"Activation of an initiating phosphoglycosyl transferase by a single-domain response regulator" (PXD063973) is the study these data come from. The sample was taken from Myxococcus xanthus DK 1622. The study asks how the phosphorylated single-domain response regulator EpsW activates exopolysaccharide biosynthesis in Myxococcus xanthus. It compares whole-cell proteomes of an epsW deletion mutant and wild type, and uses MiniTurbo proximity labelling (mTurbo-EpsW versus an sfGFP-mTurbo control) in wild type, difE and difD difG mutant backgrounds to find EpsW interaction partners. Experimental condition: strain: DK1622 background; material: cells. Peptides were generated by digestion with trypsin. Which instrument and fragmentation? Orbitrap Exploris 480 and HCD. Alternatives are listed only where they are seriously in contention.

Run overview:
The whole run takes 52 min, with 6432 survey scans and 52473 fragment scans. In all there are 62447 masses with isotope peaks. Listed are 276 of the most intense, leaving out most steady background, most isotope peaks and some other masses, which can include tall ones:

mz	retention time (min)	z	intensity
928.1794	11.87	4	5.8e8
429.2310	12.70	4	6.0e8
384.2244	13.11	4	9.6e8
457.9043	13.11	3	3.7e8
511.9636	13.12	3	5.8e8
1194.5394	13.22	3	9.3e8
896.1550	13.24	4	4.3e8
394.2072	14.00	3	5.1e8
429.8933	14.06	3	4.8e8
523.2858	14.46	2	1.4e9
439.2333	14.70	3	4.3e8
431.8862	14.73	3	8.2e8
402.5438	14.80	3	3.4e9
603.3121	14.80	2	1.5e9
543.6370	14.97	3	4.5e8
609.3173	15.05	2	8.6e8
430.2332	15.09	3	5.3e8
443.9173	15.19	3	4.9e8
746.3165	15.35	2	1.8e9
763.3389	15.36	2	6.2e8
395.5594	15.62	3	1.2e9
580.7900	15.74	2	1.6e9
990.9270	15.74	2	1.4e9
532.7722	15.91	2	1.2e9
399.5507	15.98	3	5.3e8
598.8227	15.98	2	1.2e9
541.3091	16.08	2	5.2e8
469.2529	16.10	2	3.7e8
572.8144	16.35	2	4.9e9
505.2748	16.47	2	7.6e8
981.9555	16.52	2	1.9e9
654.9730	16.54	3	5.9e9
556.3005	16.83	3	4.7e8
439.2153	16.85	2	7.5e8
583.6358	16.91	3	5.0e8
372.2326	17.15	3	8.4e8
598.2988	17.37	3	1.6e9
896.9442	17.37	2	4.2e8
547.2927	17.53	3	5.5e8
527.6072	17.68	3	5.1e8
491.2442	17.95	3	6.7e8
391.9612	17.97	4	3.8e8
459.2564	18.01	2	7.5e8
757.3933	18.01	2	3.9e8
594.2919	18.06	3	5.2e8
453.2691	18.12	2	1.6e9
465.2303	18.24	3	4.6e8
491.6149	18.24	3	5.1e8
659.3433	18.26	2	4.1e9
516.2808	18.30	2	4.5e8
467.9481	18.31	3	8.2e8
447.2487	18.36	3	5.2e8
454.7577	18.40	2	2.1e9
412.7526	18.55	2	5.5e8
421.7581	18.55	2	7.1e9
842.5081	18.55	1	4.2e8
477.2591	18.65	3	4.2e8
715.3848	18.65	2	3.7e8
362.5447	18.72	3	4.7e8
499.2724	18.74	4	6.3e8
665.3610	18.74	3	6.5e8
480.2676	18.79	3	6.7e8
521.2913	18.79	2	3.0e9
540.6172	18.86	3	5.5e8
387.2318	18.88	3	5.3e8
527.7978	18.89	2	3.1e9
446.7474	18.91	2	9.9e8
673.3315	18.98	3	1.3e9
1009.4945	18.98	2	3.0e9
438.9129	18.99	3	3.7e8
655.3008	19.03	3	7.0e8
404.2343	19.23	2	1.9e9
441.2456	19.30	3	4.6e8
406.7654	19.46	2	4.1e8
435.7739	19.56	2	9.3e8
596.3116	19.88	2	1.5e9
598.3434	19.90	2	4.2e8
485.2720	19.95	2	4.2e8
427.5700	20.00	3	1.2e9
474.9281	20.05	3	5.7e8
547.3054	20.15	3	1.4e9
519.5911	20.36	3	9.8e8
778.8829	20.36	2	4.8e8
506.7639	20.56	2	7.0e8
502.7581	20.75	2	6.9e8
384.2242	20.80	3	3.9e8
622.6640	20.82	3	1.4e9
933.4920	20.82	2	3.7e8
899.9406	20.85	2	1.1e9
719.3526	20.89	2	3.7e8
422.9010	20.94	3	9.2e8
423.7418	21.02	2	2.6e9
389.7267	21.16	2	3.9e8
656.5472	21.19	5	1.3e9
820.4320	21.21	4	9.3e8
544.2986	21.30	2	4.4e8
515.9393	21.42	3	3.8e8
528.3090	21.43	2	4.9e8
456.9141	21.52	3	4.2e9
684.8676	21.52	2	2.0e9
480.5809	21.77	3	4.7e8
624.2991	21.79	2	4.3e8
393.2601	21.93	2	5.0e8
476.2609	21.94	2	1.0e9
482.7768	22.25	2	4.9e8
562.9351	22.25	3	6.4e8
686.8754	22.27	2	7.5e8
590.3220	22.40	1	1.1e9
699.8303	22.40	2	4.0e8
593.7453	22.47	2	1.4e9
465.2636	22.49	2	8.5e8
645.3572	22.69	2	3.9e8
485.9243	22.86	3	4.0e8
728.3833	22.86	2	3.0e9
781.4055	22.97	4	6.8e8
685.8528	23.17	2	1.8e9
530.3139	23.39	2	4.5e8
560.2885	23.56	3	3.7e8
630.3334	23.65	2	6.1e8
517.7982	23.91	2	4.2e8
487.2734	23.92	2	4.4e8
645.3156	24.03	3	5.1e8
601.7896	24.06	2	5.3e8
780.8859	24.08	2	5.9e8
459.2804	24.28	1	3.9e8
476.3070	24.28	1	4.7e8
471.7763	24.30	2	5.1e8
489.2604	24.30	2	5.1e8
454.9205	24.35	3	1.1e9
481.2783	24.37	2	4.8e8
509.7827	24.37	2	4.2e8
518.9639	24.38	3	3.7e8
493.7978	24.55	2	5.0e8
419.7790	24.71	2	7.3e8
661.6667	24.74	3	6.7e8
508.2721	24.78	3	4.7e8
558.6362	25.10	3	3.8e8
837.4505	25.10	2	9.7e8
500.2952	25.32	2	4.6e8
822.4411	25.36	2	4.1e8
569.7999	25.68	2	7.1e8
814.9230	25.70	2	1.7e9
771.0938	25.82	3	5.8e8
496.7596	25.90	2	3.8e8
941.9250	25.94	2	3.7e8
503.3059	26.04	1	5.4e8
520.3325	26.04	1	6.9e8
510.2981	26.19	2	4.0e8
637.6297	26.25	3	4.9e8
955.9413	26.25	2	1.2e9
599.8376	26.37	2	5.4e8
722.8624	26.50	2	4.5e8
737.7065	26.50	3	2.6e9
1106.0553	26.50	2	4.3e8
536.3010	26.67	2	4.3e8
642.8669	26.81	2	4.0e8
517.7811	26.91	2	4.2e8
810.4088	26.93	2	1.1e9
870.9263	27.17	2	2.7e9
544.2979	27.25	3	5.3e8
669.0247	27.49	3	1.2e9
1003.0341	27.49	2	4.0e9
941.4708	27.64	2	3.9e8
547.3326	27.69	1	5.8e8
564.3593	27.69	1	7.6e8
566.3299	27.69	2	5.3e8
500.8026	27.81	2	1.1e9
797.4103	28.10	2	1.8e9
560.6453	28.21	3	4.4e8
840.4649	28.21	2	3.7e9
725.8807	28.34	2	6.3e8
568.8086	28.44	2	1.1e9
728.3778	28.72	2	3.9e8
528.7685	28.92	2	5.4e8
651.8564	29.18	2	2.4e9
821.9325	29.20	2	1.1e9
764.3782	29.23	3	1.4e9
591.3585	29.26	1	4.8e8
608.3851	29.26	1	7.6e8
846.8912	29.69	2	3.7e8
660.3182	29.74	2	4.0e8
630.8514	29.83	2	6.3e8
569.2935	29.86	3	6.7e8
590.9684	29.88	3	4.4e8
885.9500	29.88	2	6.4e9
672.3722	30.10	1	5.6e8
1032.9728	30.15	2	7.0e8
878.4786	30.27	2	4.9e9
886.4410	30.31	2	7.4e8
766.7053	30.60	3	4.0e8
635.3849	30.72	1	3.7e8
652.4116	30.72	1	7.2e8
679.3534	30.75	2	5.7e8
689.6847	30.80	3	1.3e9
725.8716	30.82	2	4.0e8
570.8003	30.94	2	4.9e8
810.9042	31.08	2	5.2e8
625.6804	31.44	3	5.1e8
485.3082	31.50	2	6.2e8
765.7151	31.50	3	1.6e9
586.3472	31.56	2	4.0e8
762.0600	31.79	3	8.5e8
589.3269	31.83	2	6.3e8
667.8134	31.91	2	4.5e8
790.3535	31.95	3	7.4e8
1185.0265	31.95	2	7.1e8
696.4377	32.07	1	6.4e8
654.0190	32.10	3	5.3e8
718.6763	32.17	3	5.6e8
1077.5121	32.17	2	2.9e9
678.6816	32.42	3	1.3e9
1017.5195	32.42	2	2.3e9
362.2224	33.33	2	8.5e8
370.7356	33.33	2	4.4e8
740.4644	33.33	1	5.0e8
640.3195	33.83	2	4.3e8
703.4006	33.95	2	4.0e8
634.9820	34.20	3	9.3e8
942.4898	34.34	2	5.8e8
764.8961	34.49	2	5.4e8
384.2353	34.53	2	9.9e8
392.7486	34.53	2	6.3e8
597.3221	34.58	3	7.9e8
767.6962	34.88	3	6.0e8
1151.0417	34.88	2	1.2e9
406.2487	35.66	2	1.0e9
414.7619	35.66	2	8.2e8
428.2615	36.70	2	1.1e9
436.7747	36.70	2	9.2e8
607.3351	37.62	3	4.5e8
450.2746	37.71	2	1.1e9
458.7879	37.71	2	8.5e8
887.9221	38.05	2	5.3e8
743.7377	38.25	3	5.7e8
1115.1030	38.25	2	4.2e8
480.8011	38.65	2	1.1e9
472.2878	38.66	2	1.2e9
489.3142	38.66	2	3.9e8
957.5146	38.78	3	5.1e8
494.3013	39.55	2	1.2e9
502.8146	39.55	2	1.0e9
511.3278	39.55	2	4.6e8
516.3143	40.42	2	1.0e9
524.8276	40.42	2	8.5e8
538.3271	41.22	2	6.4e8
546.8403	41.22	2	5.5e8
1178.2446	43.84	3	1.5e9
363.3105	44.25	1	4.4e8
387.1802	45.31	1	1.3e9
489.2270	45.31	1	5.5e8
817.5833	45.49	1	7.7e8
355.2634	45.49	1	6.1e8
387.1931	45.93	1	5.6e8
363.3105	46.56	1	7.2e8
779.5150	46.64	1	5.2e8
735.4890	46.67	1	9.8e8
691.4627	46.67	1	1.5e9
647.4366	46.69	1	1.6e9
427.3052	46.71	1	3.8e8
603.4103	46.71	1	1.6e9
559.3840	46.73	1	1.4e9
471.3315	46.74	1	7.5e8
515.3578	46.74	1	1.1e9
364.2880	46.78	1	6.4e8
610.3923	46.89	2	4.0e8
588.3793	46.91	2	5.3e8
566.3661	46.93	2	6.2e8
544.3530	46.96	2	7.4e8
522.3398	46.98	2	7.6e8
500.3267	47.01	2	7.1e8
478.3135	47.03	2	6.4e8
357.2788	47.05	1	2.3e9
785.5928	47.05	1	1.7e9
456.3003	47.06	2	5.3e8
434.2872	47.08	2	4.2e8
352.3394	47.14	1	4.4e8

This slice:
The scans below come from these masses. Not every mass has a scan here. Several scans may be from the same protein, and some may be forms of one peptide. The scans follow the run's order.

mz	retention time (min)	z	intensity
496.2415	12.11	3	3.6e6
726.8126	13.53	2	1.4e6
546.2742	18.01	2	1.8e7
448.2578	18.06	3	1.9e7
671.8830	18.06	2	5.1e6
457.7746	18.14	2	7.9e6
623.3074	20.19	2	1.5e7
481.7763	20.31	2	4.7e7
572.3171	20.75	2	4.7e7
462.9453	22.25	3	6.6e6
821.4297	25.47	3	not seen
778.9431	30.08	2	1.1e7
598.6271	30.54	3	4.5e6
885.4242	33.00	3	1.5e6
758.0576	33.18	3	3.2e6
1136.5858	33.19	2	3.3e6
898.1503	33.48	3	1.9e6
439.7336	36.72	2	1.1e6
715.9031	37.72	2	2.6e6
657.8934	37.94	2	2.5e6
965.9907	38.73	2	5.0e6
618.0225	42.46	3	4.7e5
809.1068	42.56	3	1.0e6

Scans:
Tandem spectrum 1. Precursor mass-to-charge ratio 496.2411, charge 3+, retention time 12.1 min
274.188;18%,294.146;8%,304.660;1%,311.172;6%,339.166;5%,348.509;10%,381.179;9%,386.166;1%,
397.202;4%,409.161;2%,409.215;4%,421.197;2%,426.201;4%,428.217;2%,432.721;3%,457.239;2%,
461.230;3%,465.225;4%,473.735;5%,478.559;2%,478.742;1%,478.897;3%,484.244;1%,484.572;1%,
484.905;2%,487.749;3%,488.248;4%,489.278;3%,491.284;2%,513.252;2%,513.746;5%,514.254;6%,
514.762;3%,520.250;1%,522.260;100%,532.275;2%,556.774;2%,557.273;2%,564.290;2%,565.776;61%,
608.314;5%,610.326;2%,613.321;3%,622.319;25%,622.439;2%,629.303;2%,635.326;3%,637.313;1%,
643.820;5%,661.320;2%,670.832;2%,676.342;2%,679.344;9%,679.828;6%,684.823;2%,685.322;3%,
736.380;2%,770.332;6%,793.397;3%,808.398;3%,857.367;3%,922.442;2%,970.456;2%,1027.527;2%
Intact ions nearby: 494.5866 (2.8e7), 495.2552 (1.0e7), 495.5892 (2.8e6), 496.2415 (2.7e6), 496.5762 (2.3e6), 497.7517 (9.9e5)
Top hit: ENLSPEREEEVR, high
Source protein: Isoaspartyl peptidase (MXAN_1160, Q1DD53)
Assignments: 274.188 (y2), 339.166 (b3-H2O), 409.215 (y6++), 426.201 (b4-H2O), 465.225 (y7-NH3++), 473.735 (y7++), 513.252 (y8-H2O++), 513.746 (y8-NH3++), 514.254 (y4-H2O), 522.260 (y8++), 532.275 (y4), 556.774 (y9-H2O++), 557.273 (y9-NH3++), 565.776 (y9++), 613.321 (y10-H2O++), 622.319 (y10++), 661.320 (y5), 670.832 (y11-NH3++), 679.344 (y11++), 770.332 (internal PEREEE), 808.398 (b7-H2O)

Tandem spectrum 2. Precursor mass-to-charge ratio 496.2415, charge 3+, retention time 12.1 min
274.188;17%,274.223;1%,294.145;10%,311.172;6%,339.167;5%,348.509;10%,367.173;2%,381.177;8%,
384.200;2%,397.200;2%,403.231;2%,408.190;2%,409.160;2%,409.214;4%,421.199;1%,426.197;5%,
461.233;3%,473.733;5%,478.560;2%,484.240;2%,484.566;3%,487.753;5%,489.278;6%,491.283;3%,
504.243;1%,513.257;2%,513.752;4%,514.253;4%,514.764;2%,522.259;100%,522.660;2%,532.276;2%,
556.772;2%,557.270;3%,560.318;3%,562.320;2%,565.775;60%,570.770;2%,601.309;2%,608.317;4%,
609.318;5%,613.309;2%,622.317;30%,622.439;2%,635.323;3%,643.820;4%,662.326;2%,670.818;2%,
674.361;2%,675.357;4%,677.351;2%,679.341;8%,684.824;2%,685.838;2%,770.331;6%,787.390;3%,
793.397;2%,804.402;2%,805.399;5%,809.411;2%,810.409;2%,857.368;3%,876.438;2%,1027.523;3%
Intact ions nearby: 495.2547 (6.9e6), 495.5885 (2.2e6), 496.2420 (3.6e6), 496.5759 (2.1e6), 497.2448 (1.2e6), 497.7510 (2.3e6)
Same precursor as scan 1 and at about the same time. The peaks in common include that scan's y2, y4, y6++, y7++, y8++, y9++, y10++ and y11++.
Top hit: ENLSPEREEEVR, high
Source protein: Isoaspartyl peptidase (MXAN_1160, Q1DD53)
Assignments: 274.188 (y2), 339.167 (b3-H2O), 403.231 (y3), 409.214 (y6++), 426.197 (b4-H2O), 473.733 (y7++), 513.257 (y8-H2O++), 513.752 (y8-NH3++), 514.253 (y8-NH3++ 13C), 522.259 (y8++), 532.276 (y4), 556.772 (y9-H2O++), 557.270 (y9-H2O++ 13C), 565.775 (y9++), 613.309 (y10-H2O++), 622.317 (y10++), 679.341 (y11++), 770.331 (internal PEREEE)

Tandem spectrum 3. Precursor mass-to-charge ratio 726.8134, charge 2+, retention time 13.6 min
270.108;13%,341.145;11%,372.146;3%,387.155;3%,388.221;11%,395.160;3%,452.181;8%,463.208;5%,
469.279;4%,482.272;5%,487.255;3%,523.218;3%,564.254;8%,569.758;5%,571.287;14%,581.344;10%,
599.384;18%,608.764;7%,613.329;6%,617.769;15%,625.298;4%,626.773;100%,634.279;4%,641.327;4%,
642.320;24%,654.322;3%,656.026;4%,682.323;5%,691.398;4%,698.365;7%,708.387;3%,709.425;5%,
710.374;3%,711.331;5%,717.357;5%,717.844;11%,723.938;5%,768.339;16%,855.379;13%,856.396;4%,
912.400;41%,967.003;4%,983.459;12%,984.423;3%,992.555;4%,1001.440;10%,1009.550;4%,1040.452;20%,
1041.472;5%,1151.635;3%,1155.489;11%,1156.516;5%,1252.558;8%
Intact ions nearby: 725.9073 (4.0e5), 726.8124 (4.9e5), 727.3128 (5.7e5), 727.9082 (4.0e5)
Top hit: EAPDGAGSGFTC(+57.02)QR, high
Source protein: Lipoprotein (MXAN_4568, Q1D3N7)
Assignments: 270.108 (internal PDG), 341.145 (internal APDG), 395.160 (b4-H2O), 452.181 (b5-H2O), 463.208 (y3), 523.218 (b6-H2O), 564.254 (y4), 617.769 (y12-H2O++), 626.773 (y12++), 711.331 (y5), 768.339 (y6), 855.379 (y7), 912.400 (y8), 1040.452 (y10), 1155.489 (y11), 1252.558 (y12)

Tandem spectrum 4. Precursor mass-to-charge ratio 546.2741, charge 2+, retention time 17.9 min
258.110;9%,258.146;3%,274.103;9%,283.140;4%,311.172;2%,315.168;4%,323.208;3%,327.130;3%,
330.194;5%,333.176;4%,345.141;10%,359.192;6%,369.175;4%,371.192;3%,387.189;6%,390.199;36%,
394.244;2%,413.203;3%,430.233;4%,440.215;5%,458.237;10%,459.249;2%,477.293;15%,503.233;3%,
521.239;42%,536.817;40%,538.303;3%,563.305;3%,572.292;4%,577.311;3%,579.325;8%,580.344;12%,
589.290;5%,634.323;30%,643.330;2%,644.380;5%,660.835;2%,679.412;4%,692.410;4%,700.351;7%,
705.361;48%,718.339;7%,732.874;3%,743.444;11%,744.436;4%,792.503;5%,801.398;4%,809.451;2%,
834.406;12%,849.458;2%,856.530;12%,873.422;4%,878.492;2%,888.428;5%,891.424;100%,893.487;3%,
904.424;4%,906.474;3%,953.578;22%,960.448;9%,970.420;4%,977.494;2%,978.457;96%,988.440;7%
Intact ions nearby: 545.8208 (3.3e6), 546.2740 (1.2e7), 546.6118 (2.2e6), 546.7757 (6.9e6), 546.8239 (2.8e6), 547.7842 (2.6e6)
Top hit: LSGEALMGEGK, high
Source protein: Uridylate kinase (pyrH, Q1D1I1)
Assignments: 258.110 (internal GEA), 258.146 (b3), 274.103 (internal SGE), 315.168 (y3-H2O), 333.176 (y3), 345.141 (internal SGEA), 359.192 (a4), 369.175 (b4-H2O), 371.192 (internal GEAL), 387.189 (b4), 390.199 (y4), 440.215 (b5-H2O), 503.233 (y5-H2O), 521.239 (y5), 634.323 (y6), 705.361 (y7), 834.406 (y8), 873.422 (y9-H2O), 891.424 (y9), 960.448 (y10-H2O), 978.457 (y10)

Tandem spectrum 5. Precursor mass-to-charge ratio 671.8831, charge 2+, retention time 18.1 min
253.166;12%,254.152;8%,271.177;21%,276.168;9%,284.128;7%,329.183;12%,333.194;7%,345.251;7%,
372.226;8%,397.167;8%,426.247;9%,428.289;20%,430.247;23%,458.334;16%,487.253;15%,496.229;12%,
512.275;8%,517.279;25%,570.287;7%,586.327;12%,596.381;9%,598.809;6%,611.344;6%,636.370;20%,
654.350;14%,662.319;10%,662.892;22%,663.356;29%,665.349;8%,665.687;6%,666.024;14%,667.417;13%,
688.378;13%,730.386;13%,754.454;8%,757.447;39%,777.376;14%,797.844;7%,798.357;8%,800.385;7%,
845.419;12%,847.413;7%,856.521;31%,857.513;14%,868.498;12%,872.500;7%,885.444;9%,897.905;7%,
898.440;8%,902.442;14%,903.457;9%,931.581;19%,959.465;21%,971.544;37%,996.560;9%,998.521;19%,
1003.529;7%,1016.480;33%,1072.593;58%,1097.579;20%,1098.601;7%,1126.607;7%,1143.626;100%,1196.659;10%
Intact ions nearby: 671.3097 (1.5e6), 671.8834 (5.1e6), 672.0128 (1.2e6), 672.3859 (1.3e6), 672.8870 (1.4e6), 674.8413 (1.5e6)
Top hit: AKATDVSPDLVVK, high
Source protein: Outer membrane protein beta-barrel domain-containing protein (MXAN_0924, Q1DDT8)
Assignments: 253.166 (b3-H2O), 254.152 (b3-NH3), 271.177 (b3), 345.251 (y3), 372.226 (b4), 458.334 (y4), 487.253 (b5), 586.327 (b6), 636.370 (y12++), 757.447 (y7), 856.521 (y8), 885.444 (b9), 971.544 (y9), 998.521 (b10), 1072.593 (y10), 1097.579 (b11), 1126.607 (y11-NH3), 1143.626 (y11), 1196.659 (b12)

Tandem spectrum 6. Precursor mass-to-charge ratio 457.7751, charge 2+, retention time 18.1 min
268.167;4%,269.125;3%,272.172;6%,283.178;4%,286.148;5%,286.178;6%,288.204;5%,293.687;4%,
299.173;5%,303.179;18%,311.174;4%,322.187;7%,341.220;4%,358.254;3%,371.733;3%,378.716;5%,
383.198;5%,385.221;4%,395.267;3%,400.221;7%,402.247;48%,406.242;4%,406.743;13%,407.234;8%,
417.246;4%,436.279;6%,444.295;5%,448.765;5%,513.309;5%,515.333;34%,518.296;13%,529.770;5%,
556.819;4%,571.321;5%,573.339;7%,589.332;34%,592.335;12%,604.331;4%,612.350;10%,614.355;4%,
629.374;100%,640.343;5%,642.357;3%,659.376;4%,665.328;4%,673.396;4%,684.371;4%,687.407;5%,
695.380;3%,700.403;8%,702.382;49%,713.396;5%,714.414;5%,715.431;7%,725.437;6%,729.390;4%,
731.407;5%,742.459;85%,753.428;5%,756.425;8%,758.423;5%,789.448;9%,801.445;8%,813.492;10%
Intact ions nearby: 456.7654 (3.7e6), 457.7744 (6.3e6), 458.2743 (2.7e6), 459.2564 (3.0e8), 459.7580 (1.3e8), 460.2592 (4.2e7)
Top hit: TALNIVQR, high
Source protein: Probable nicotinate-nucleotide pyrophosphorylase [carboxylating] (nadC, Q1D3Z3)
Assignments: 268.167 (b3-H2O), 286.148 (y2-NH3), 286.178 (b3), 299.173 (internal ALN), 303.179 (y2), 341.220 (internal LNI), 371.733 (y6++), 383.198 (b4-NH3), 385.221 (y3-NH3), 400.221 (b4), 402.247 (y3), 448.765 (precursor-H2O++), 513.309 (b5), 515.333 (y4), 612.350 (y5-NH3), 629.374 (y5), 725.437 (y6-NH3), 742.459 (y6), 813.492 (y7)

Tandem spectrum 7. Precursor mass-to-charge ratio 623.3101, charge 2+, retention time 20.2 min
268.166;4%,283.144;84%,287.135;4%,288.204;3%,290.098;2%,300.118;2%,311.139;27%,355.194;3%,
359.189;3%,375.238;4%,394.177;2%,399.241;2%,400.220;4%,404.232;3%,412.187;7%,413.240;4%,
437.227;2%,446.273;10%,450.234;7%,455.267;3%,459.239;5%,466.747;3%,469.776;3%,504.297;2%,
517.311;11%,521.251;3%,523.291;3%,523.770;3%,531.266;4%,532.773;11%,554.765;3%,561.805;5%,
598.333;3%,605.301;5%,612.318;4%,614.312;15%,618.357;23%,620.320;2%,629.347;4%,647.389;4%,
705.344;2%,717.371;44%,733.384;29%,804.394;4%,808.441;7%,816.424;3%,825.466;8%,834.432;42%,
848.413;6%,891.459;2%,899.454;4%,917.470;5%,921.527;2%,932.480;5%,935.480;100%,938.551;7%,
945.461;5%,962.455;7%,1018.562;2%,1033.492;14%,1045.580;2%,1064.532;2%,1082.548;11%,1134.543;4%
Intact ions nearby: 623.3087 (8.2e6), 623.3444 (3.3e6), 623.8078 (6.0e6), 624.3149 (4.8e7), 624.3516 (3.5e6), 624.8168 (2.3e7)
Top hit: YFTTDTAASLR, high
Source protein: Uridylate kinase (pyrH, Q1D1I1)
Assignments: 283.144 (a2), 288.204 (y2), 311.139 (b2), 375.238 (y3), 394.177 (b3-H2O), 412.187 (b3), 446.273 (y4), 459.239 (y9-H2O++), 517.311 (y5), 532.773 (y10-H2O++), 618.357 (y6), 733.384 (y7), 816.424 (y8-H2O), 834.432 (y8), 917.470 (y9-H2O), 935.480 (y9), 1064.532 (y10-H2O), 1082.548 (y10)

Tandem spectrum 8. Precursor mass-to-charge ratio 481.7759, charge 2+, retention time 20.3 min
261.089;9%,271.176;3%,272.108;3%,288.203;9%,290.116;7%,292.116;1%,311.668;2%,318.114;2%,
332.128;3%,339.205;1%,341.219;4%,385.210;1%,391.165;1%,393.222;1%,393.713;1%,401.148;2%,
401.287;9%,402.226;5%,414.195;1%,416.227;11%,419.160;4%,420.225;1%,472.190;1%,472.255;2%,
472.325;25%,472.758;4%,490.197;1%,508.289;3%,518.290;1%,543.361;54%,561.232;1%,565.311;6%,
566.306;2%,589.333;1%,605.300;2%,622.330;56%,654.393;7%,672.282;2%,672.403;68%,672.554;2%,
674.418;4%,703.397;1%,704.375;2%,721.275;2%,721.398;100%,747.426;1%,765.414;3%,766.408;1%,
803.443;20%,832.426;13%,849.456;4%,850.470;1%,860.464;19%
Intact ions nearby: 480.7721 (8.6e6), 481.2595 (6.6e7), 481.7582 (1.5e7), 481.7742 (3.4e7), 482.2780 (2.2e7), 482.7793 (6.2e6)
Top hit: LQVGGGYLR, high
Source protein: Outer membrane protein beta-barrel domain-containing protein (MXAN_0924, Q1DDT8)
Assignments: 271.176 (y2-NH3), 288.203 (y2), 311.668 (y6++), 341.219 (b3), 508.289 (y4), 565.311 (y5), 605.300 (y6-NH3), 622.330 (y6), 704.375 (y7-NH3), 721.398 (y7), 832.426 (y8-NH3), 849.456 (y8)
Looks chimeric with: TGMEAAIIR, charge 2, m/z 481.26; its peaks: 290.116 (b3), 401.287 (y3), 419.160 (b4), 472.325 (y4), 490.197 (b5), 543.361 (y5), 561.232 (b6), 672.403 (y6), 803.443 (y7), 860.464 (y8)

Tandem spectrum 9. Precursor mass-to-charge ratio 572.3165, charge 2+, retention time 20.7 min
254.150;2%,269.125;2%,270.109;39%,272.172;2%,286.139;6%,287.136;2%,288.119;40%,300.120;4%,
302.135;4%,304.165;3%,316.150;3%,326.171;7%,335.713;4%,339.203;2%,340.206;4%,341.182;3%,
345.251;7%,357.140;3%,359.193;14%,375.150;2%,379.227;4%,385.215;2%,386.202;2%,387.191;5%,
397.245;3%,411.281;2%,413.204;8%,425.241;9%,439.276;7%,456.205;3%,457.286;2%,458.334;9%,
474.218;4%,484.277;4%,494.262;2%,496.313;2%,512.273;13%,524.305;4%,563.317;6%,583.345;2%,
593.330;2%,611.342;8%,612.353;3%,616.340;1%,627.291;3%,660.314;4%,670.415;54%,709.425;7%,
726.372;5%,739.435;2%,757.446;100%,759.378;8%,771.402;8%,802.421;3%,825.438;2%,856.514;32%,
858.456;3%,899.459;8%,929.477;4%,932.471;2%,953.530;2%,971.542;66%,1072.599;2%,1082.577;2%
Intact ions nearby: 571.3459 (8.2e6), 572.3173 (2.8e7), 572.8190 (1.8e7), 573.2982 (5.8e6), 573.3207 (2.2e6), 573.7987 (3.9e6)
Relative to scan 5, this peptide measures about 199.13 Da lighter. Recurring here: scan 5's y3, y4, y7, y8, y9 and y10. Moved by the same mass: that scan's b5 to 288.119 (b3 here), b6 to 387.191 (b4 here).
Top hit: ATDVSPDLVVK, high
Source protein: Outer membrane protein beta-barrel domain-containing protein (MXAN_0924, Q1DDT8)
Assignments: 270.109 (b3-H2O), 288.119 (b3), 300.120 (internal SPD), 302.135 (internal DVS), 316.150 (internal TDV), 326.171 (internal PDL), 335.713 (y6++), 345.251 (y3), 359.193 (a4), 379.227 (y7++), 387.191 (b4), 413.204 (internal SPDL), 425.241 (internal PDLV), 456.205 (b5-H2O), 458.334 (y4), 474.218 (b5), 524.305 (internal PDLVV), 563.317 (precursor-H2O++), 670.415 (y6), 739.435 (y7-H2O), 757.446 (y7), 856.514 (y8), 953.530 (y9-H2O), 971.542 (y9), 1072.599 (y10)
Looks chimeric with: DVAVVEQMPR, charge 2, m/z 572.29; its peaks: 272.172 (y2), 286.139 (b3), 484.277 (b5), 660.314 (y5), 759.378 (y6), 858.456 (y7)

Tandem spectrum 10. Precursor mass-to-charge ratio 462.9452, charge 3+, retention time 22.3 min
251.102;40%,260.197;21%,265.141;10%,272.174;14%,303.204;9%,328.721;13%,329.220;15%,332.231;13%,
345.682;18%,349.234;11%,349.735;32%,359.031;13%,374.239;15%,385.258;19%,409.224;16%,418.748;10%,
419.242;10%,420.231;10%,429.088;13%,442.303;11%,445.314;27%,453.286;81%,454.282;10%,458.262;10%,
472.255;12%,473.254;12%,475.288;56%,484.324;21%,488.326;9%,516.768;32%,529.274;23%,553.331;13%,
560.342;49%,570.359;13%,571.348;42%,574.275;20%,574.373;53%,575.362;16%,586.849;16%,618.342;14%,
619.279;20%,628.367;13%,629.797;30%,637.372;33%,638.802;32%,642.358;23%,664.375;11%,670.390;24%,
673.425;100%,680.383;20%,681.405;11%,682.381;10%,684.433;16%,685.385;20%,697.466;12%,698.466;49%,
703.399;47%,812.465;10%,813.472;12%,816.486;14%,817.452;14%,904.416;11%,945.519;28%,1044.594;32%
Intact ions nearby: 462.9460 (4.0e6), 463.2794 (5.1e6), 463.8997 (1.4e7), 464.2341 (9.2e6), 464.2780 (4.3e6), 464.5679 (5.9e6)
Top hit: LTKVEIEVTNLK, high
Source protein: Probable nicotinate-nucleotide pyrophosphorylase [carboxylating] (nadC, Q1D3Z3)
Assignments: 260.197 (y2), 329.220 (internal TKV), 374.239 (y3), 442.303 (b4), 458.262 (y4-NH3), 475.288 (y4), 553.331 (b5-H2O), 571.348 (b5), 586.849 (y10++), 628.367 (y11-H2O++), 637.372 (y11++), 684.433 (b6), 685.385 (y6-H2O), 703.399 (y6), 813.472 (b7), 816.486 (y7), 945.519 (y8), 1044.594 (y9)

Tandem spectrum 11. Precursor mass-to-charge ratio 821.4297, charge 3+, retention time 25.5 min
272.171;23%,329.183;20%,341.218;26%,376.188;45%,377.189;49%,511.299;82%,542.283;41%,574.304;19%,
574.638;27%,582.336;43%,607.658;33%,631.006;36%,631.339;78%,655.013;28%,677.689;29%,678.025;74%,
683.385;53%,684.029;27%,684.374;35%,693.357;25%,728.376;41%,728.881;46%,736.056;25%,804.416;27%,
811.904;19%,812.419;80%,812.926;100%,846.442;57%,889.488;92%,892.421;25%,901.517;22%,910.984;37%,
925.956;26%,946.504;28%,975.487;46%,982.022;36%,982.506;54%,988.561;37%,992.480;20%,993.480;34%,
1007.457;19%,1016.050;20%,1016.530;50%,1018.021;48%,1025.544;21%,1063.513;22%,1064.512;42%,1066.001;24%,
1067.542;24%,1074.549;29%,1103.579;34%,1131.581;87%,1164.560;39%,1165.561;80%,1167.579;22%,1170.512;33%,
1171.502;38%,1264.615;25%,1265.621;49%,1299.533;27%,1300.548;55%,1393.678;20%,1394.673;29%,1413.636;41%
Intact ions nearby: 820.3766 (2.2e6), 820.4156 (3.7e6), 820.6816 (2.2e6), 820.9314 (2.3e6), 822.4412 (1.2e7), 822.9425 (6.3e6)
Top hit: TVGAVALDQTGALAAATSTGGMTNKR, fairly high
Source protein: Isoaspartyl peptidase (MXAN_1160, Q1DD53)
Assignments: 329.183 (b4), 631.339 (y5-H2O), 804.416 (y17++), 846.442 (y8-H2O), 925.956 (y19++), 982.506 (y20++), 1018.021 (y21++), 1067.542 (y22++), 1131.581 (y24++), 1265.621 (y13)

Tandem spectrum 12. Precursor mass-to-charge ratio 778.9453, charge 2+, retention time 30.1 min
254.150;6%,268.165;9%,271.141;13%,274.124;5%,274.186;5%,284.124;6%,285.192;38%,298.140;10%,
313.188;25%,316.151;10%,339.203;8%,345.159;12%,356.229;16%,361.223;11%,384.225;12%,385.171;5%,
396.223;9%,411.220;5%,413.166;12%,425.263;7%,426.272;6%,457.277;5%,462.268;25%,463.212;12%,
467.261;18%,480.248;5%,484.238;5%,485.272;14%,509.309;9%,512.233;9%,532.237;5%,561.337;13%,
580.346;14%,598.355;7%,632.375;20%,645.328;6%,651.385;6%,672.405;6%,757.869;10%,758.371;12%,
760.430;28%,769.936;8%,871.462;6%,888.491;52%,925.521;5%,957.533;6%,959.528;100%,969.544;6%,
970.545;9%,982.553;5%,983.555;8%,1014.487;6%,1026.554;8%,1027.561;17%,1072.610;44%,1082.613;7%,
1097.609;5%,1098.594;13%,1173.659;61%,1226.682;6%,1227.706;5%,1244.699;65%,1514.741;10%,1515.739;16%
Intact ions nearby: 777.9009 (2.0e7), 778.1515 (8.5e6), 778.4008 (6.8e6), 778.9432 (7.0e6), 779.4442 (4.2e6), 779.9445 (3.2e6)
Top hit: AAGIATLAQQAVTSVR, fairly high
Source protein: Probable nicotinate-nucleotide pyrophosphorylase [carboxylating] (nadC, Q1D3Z3)
Assignments: 274.186 (y2), 285.192 (a4), 313.188 (b4), 356.229 (a5), 361.223 (y3), 384.225 (b5), 457.277 (a6), 462.268 (y4), 467.261 (b6-H2O), 485.272 (b6), 561.337 (y5), 580.346 (b7-H2O), 598.355 (b7), 632.375 (y6), 651.385 (b8-H2O), 760.430 (y7), 769.936 (precursor-H2O++), 871.462 (y8-NH3), 888.491 (y8), 959.528 (y9), 1072.610 (y10), 1173.659 (y11), 1226.682 (y12-H2O), 1244.699 (y12)

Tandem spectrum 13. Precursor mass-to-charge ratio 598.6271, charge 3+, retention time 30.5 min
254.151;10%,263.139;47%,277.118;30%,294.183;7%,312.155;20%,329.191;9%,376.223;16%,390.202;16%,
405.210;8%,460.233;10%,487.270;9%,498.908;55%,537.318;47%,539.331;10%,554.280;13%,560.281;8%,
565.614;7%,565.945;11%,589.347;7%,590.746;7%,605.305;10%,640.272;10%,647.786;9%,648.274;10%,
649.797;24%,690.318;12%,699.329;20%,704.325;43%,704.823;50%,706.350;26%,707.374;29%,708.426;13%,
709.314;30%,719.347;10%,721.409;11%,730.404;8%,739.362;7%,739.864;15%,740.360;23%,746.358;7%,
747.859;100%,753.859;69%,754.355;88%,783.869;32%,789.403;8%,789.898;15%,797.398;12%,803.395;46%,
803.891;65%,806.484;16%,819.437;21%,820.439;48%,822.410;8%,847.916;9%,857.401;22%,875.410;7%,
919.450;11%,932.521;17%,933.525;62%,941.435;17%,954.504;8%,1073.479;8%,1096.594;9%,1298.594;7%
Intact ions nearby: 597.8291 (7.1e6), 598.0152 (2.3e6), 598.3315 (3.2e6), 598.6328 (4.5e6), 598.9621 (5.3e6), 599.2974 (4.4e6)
Top hit: unidentified
A peptide near this m/z would explain some peaks: VYLLTFEGPR, charge 2, m/z 597.83; its peaks: 263.139 (b2), 329.191 (y3), 376.223 (b3), 605.305 (y5), 706.350 (y6), 819.437 (y7), 932.521 (y8)

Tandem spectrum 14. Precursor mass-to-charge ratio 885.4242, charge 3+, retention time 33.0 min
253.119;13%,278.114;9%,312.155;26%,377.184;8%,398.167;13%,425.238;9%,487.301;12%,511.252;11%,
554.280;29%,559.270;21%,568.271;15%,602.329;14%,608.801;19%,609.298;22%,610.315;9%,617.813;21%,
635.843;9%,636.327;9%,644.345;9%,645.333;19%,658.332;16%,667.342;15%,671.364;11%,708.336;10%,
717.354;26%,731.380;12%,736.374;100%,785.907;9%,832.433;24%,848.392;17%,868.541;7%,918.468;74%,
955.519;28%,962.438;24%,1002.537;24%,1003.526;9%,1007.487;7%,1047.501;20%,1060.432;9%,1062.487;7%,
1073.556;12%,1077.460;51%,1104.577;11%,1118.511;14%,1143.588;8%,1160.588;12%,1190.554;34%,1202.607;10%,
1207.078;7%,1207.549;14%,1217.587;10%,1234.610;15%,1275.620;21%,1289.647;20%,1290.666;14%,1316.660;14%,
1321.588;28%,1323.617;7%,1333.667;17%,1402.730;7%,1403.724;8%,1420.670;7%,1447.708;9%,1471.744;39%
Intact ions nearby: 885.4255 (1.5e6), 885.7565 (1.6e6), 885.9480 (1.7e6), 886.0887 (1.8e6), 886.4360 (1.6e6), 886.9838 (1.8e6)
Top hit: QLAEAIEHGADVVMLDNMDDAQIR, fairly high
Source protein: Probable nicotinate-nucleotide pyrophosphorylase [carboxylating] (nadC, Q1D3Z3)
Assignments: 487.301 (y4), 559.270 (b11-H2O++), 568.271 (b11++), 602.329 (y5), 608.801 (b12-H2O++), 609.298 (b12-NH3++), 617.813 (b12++), 658.332 (b13-H2O++), 667.342 (b13++), 717.354 (y6), 848.392 (y7), 962.438 (y8), 1060.432 (y9-NH3), 1062.487 (y19-H2O++), 1077.460 (y9), 1118.511 (b11-NH3), 1190.554 (y10), 1207.078 (y22++), 1217.587 (b12-NH3), 1234.610 (b12), 1316.660 (b13-NH3), 1321.588 (y11), 1333.667 (b13), 1420.670 (y12), 1447.708 (b14-NH3)
Looks chimeric with: EAVPVDLEPLGNDQFK, charge 2, m/z 885.95; its peaks: 708.336 (y6), 918.468 (y8), 1275.620 (y11), 1471.744 (y13)

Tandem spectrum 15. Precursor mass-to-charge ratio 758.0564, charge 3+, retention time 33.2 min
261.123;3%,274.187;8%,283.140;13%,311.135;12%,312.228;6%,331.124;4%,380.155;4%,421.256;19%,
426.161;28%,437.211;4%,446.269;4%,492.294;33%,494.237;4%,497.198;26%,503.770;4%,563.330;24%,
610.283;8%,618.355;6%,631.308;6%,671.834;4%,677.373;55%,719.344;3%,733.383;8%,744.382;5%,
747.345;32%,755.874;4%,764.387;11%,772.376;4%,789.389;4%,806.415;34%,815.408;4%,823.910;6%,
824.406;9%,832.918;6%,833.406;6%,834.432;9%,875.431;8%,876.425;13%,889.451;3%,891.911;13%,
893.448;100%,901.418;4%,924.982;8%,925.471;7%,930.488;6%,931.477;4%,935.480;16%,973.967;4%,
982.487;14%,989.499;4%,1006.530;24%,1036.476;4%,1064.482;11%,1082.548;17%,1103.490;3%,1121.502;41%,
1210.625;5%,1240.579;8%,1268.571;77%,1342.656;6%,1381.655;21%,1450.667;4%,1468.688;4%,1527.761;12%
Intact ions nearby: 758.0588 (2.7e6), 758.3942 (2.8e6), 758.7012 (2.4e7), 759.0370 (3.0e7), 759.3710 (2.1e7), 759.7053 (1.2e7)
Compared with scan 7, this peptide measures about 1026.54 Da heavier. Recurring here: scan 7's y4, y6, y7, y8, y9 and y10.
Top hit: VVIFAAGTGNPYFTTDTAASLR, fairly high
Source protein: Uridylate kinase (pyrH, Q1D1I1)
Assignments: 312.228 (b3), 446.269 (y4), 618.355 (y6), 671.834 (y12++), 733.383 (y7), 834.432 (y8), 935.480 (y9), 1082.548 (y10), 1342.656 (y12)

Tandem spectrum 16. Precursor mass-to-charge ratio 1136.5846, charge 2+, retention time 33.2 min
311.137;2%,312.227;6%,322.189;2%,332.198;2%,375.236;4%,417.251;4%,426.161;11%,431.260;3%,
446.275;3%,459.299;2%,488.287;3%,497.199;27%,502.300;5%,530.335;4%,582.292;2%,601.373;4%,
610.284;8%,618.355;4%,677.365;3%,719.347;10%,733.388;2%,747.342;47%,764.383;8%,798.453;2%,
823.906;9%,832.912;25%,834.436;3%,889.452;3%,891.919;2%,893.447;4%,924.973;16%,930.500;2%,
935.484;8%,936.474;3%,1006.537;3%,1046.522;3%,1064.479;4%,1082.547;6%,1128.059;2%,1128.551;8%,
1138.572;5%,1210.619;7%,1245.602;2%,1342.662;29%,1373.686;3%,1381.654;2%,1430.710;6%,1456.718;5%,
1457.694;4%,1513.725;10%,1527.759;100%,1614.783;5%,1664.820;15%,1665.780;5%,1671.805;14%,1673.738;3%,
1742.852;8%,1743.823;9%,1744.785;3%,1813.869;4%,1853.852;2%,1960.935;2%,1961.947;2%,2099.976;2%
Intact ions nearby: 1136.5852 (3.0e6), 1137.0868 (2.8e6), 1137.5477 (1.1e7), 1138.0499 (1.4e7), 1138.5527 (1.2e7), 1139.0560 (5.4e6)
Same neutral mass as scan 15, at another charge and at about the same time. The peaks in common include that scan's b3, y4, y6, y7, y8, y9, y10 and y12.
Top hit: VVIFAAGTGNPYFTTDTAASLR, high
Source protein: Uridylate kinase (pyrH, Q1D1I1)
Assignments: 312.227 (b3), 332.198 (internal IFA), 375.236 (y3), 446.275 (y4), 459.299 (b4), 530.335 (b5), 601.373 (b6), 618.355 (y6), 733.388 (y7), 798.453 (b9-H2O), 834.436 (y8), 930.500 (b10), 935.484 (y9), 1082.547 (y10), 1128.059 (precursor-NH3++), 1245.602 (y11), 1342.662 (y12), 1456.718 (y13), 1513.725 (y14), 1614.783 (y15), 1671.805 (y16), 1742.852 (y17), 1813.869 (y18), 1960.935 (y19), 1961.947 (y19 13C)

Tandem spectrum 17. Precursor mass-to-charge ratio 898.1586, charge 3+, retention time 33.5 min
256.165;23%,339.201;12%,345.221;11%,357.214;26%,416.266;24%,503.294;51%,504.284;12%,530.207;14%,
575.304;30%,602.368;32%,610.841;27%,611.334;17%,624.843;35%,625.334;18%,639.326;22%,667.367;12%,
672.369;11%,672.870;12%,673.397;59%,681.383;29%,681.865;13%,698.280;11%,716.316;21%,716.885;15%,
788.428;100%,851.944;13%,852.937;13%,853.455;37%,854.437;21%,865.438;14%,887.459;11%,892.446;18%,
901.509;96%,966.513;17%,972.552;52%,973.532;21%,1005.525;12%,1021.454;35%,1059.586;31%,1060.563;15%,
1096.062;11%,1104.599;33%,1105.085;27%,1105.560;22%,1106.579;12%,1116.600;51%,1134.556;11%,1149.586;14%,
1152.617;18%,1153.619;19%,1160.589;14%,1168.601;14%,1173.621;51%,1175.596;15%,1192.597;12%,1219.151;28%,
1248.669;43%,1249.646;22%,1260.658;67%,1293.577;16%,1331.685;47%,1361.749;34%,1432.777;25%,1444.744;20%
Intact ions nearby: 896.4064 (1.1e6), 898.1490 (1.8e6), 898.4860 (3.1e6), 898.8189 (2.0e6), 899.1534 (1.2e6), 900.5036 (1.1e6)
Top hit: AALTQSLQAGHAVLASGGSALDAVSAAVR, fairly high
Source protein: Isoaspartyl peptidase (MXAN_1160, Q1DD53)
Assignments: 256.165 (b3), 339.201 (b4-H2O), 345.221 (y3), 357.214 (b4), 416.266 (y4), 503.294 (y5), 575.304 (b12++), 602.368 (y6), 624.843 (b13++), 667.367 (b7-H2O), 672.369 (b14-H2O++), 672.870 (b14-NH3++), 673.397 (y7), 681.383 (b14++), 716.885 (b15++), 788.428 (y8), 851.944 (b19-H2O++), 887.459 (b20-H2O++), 901.509 (y9), 972.552 (y10), 1059.586 (y11), 1060.563 (b11-H2O), 1096.062 (y24-NH3++), 1104.599 (y24++), 1116.600 (y12), 1149.586 (b12), 1168.601 (y25++), 1173.621 (y13), 1219.151 (y26++), 1248.669 (b13), 1260.658 (y14), 1331.685 (y15), 1361.749 (b14), 1432.777 (b15)

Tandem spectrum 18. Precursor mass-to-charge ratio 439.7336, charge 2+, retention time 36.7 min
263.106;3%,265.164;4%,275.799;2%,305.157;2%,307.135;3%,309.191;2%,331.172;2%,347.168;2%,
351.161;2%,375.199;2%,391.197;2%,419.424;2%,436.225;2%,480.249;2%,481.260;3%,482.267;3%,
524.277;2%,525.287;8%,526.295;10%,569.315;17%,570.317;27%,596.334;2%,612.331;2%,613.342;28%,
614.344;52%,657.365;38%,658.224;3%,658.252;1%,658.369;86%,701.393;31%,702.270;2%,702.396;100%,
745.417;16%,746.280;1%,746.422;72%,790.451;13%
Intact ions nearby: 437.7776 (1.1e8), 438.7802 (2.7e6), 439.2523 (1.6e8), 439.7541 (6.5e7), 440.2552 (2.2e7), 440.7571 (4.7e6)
Top hit: not identified

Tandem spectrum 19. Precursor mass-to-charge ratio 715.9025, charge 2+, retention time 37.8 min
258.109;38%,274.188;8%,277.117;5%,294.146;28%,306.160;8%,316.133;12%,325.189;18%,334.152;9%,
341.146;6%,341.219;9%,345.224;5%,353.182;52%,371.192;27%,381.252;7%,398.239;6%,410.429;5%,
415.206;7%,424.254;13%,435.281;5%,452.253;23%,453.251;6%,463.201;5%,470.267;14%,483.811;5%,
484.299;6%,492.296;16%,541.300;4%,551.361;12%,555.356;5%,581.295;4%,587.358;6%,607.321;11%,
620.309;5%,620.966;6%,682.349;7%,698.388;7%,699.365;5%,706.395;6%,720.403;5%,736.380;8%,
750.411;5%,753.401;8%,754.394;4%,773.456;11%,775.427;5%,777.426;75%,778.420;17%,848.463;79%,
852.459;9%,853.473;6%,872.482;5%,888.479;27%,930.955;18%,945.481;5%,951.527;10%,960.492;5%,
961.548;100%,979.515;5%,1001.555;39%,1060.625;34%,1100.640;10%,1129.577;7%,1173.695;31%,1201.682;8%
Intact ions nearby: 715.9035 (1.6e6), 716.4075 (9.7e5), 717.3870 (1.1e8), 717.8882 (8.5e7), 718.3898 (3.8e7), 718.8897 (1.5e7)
Top hit: EQLVLAGLDAFVR, high
Source protein: Probable nicotinate-nucleotide pyrophosphorylase [carboxylating] (nadC, Q1D3Z3)
Assignments: 258.109 (b2), 274.188 (y2), 341.219 (internal QLV), 353.182 (b3-H2O), 371.192 (b3), 452.253 (b4-H2O), 492.296 (y4), 587.358 (y11++), 607.321 (y5), 720.403 (y6), 777.426 (y7), 848.463 (y8), 961.548 (y9), 1060.625 (y10), 1173.695 (y11)

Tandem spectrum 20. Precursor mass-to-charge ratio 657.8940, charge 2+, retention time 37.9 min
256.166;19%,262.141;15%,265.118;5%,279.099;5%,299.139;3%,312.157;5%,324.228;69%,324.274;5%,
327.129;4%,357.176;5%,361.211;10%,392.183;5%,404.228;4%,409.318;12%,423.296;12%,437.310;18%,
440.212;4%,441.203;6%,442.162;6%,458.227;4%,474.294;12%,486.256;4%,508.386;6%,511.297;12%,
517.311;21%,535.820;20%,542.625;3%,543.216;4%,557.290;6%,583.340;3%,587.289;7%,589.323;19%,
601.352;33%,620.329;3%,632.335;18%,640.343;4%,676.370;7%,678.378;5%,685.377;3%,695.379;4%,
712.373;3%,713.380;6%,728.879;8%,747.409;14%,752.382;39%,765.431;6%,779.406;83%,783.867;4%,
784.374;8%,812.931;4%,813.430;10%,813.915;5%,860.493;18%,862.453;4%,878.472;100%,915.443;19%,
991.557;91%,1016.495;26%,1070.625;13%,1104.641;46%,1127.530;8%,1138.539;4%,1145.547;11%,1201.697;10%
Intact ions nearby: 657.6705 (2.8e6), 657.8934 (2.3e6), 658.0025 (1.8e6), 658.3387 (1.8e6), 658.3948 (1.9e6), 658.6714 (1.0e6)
Top hit: LPIIVFDLTQR, high
Source protein: Uridylate kinase (pyrH, Q1D1I1)
Assignments: 324.228 (b3), 404.228 (y3), 409.318 (a4), 423.296 (internal PIIV), 437.310 (b4), 458.227 (internal DLTQ), 517.311 (y4), 601.352 (y10++), 632.335 (y5), 779.406 (y6), 878.472 (y7), 991.557 (y8), 1104.641 (y9), 1201.697 (y10)
Looks chimeric with: GVVLQDTLETYYDLVDK, charge 3, m/z 657.67; its peaks: 256.166 (b3), 262.141 (y2), 361.211 (y3), 474.294 (y4), 589.323 (y5), 713.380 (b7), 752.382 (y6), 915.443 (y7), 1016.495 (y8)

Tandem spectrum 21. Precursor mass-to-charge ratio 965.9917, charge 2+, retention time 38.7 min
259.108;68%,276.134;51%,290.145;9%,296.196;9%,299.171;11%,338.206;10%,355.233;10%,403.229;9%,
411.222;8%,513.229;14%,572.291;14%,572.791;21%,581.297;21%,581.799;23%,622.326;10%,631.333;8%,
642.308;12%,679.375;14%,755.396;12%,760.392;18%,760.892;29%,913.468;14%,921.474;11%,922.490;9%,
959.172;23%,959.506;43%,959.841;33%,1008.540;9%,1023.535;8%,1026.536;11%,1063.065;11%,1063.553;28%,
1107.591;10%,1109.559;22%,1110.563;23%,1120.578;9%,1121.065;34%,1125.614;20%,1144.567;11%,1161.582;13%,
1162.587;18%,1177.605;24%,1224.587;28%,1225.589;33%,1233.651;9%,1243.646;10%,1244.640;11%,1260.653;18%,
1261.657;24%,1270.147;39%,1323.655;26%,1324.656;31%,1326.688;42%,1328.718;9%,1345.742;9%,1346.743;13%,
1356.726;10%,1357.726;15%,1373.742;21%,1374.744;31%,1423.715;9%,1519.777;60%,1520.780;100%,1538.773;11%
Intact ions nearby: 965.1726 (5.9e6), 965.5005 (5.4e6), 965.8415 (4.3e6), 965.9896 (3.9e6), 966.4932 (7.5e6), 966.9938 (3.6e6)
Top hit: AVLGEGDIGTLVGGSETVWA, fairly high
Source protein: Uridylate kinase (pyrH, Q1D1I1)
Assignments: 276.134 (y2), 642.308 (b7), 755.396 (b8), 913.468 (b10), 1008.540 (b11-H2O), 1125.614 (b12), 1326.688 (b15), 1538.773 (b17-H2O)

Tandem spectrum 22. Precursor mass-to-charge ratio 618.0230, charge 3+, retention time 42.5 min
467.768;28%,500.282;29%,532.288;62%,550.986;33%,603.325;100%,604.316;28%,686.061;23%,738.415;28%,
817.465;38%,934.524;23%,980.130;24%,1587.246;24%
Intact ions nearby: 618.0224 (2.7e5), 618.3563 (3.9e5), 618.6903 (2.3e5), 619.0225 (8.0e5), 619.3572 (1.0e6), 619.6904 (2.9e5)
Top hit: LAPVLADLELTLATQAGR, low
Source protein: Exodeoxyribonuclease 7 large subunit (xseA, Q1D3G0), if the peptide is right
Assignments: 532.288 (y5), 603.325 (y6), 817.465 (y8)

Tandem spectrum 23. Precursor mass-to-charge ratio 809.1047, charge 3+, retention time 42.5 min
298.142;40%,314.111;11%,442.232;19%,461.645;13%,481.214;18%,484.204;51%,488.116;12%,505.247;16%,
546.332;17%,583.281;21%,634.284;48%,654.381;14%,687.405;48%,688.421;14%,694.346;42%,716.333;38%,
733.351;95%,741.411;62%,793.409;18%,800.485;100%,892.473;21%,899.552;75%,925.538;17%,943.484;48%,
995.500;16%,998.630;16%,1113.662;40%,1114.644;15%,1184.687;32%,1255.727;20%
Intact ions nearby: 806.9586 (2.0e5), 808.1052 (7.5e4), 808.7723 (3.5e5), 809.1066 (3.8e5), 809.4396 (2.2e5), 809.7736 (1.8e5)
Top hit: VEYQNVPLPEAADVVINDVLVK with an M+1 precursor, fairly high
Assignments: 298.142 (internal PEA), 442.232 (internal VIND), 484.204 (internal PEAAD), 634.284 (b5), 687.405 (y6), 716.333 (b6-NH3), 733.351 (b6), 741.411 (y14++), 800.485 (y7), 899.552 (y8), 943.484 (b8), 998.630 (y9), 1113.662 (y10), 1184.687 (y11), 1255.727 (y12)

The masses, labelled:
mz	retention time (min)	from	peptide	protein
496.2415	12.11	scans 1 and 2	ENLSPEREEEVR	Isoaspartyl peptidase (Q1DD53)
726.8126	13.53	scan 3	EAPDGAGSGFTC(+57.02)QR	Lipoprotein (Q1D3N7)
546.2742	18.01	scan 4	LSGEALMGEGK	pyrH
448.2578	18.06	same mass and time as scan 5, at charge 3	AKATDVSPDLVVK	Outer membrane protein beta-barrel domain-containing protein (Q1DDT8)
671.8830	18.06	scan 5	AKATDVSPDLVVK	Outer membrane protein beta-barrel domain-containing protein (Q1DDT8)
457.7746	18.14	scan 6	TALNIVQR	nadC
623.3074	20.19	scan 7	YFTTDTAASLR	pyrH
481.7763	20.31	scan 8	LQVGGGYLR	Outer membrane protein beta-barrel domain-containing protein (Q1DDT8)
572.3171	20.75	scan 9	ATDVSPDLVVK	Outer membrane protein beta-barrel domain-containing protein (Q1DDT8)
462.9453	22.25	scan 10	LTKVEIEVTNLK	nadC
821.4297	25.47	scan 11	TVGAVALDQTGALAAATSTGGMTNKR	Isoaspartyl peptidase (Q1DD53)
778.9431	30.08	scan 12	AAGIATLAQQAVTSVR	nadC
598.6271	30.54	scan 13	unknown	-
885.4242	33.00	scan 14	QLAEAIEHGADVVMLDNMDDAQIR	nadC
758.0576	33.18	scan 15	VVIFAAGTGNPYFTTDTAASLR	pyrH
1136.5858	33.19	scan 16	VVIFAAGTGNPYFTTDTAASLR	pyrH
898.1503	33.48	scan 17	AALTQSLQAGHAVLASGGSALDAVSAAVR	Isoaspartyl peptidase (Q1DD53)
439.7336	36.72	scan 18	unknown	-
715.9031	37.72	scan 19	EQLVLAGLDAFVR	nadC
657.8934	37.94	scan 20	LPIIVFDLTQR	pyrH
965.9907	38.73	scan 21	AVLGEGDIGTLVGGSETVWA	pyrH
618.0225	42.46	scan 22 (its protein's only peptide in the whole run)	LAPVLADLELTLATQAGR (uncertain)	xseA, if the peptide is right (rests on one peptide)
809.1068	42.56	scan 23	VEYQNVPLPEAADVVINDVLVK with an M+1 precursor	-

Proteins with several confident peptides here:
- Scans 1, 2, 11 and 17: 3 peptides of Isoaspartyl peptidase (MXAN_1160, Q1DD53). These scans cover residues 43-83 and 210-235 of its 351 residues.
- Scans 4, 7, 15, 16, 20 and 21: 5 peptides of Uridylate kinase (pyrH, Q1D1I1). These scans cover residues 18-28, 133-154, 215-225 and 231-250 of its 250 residues.
- Scans 5, 8 and 9: 3 peptides of Outer membrane protein beta-barrel domain-containing protein (MXAN_0924, Q1DDT8). These scans cover residues 43-64 of its 211 residues.
- Scans 6, 10, 12, 14 and 19: 5 peptides of Probable nicotinate-nucleotide pyrophosphorylase [carboxylating] (nadC, Q1D3Z3). These scans cover residues 45-57, 100-123 and 191-226 of its 294 residues.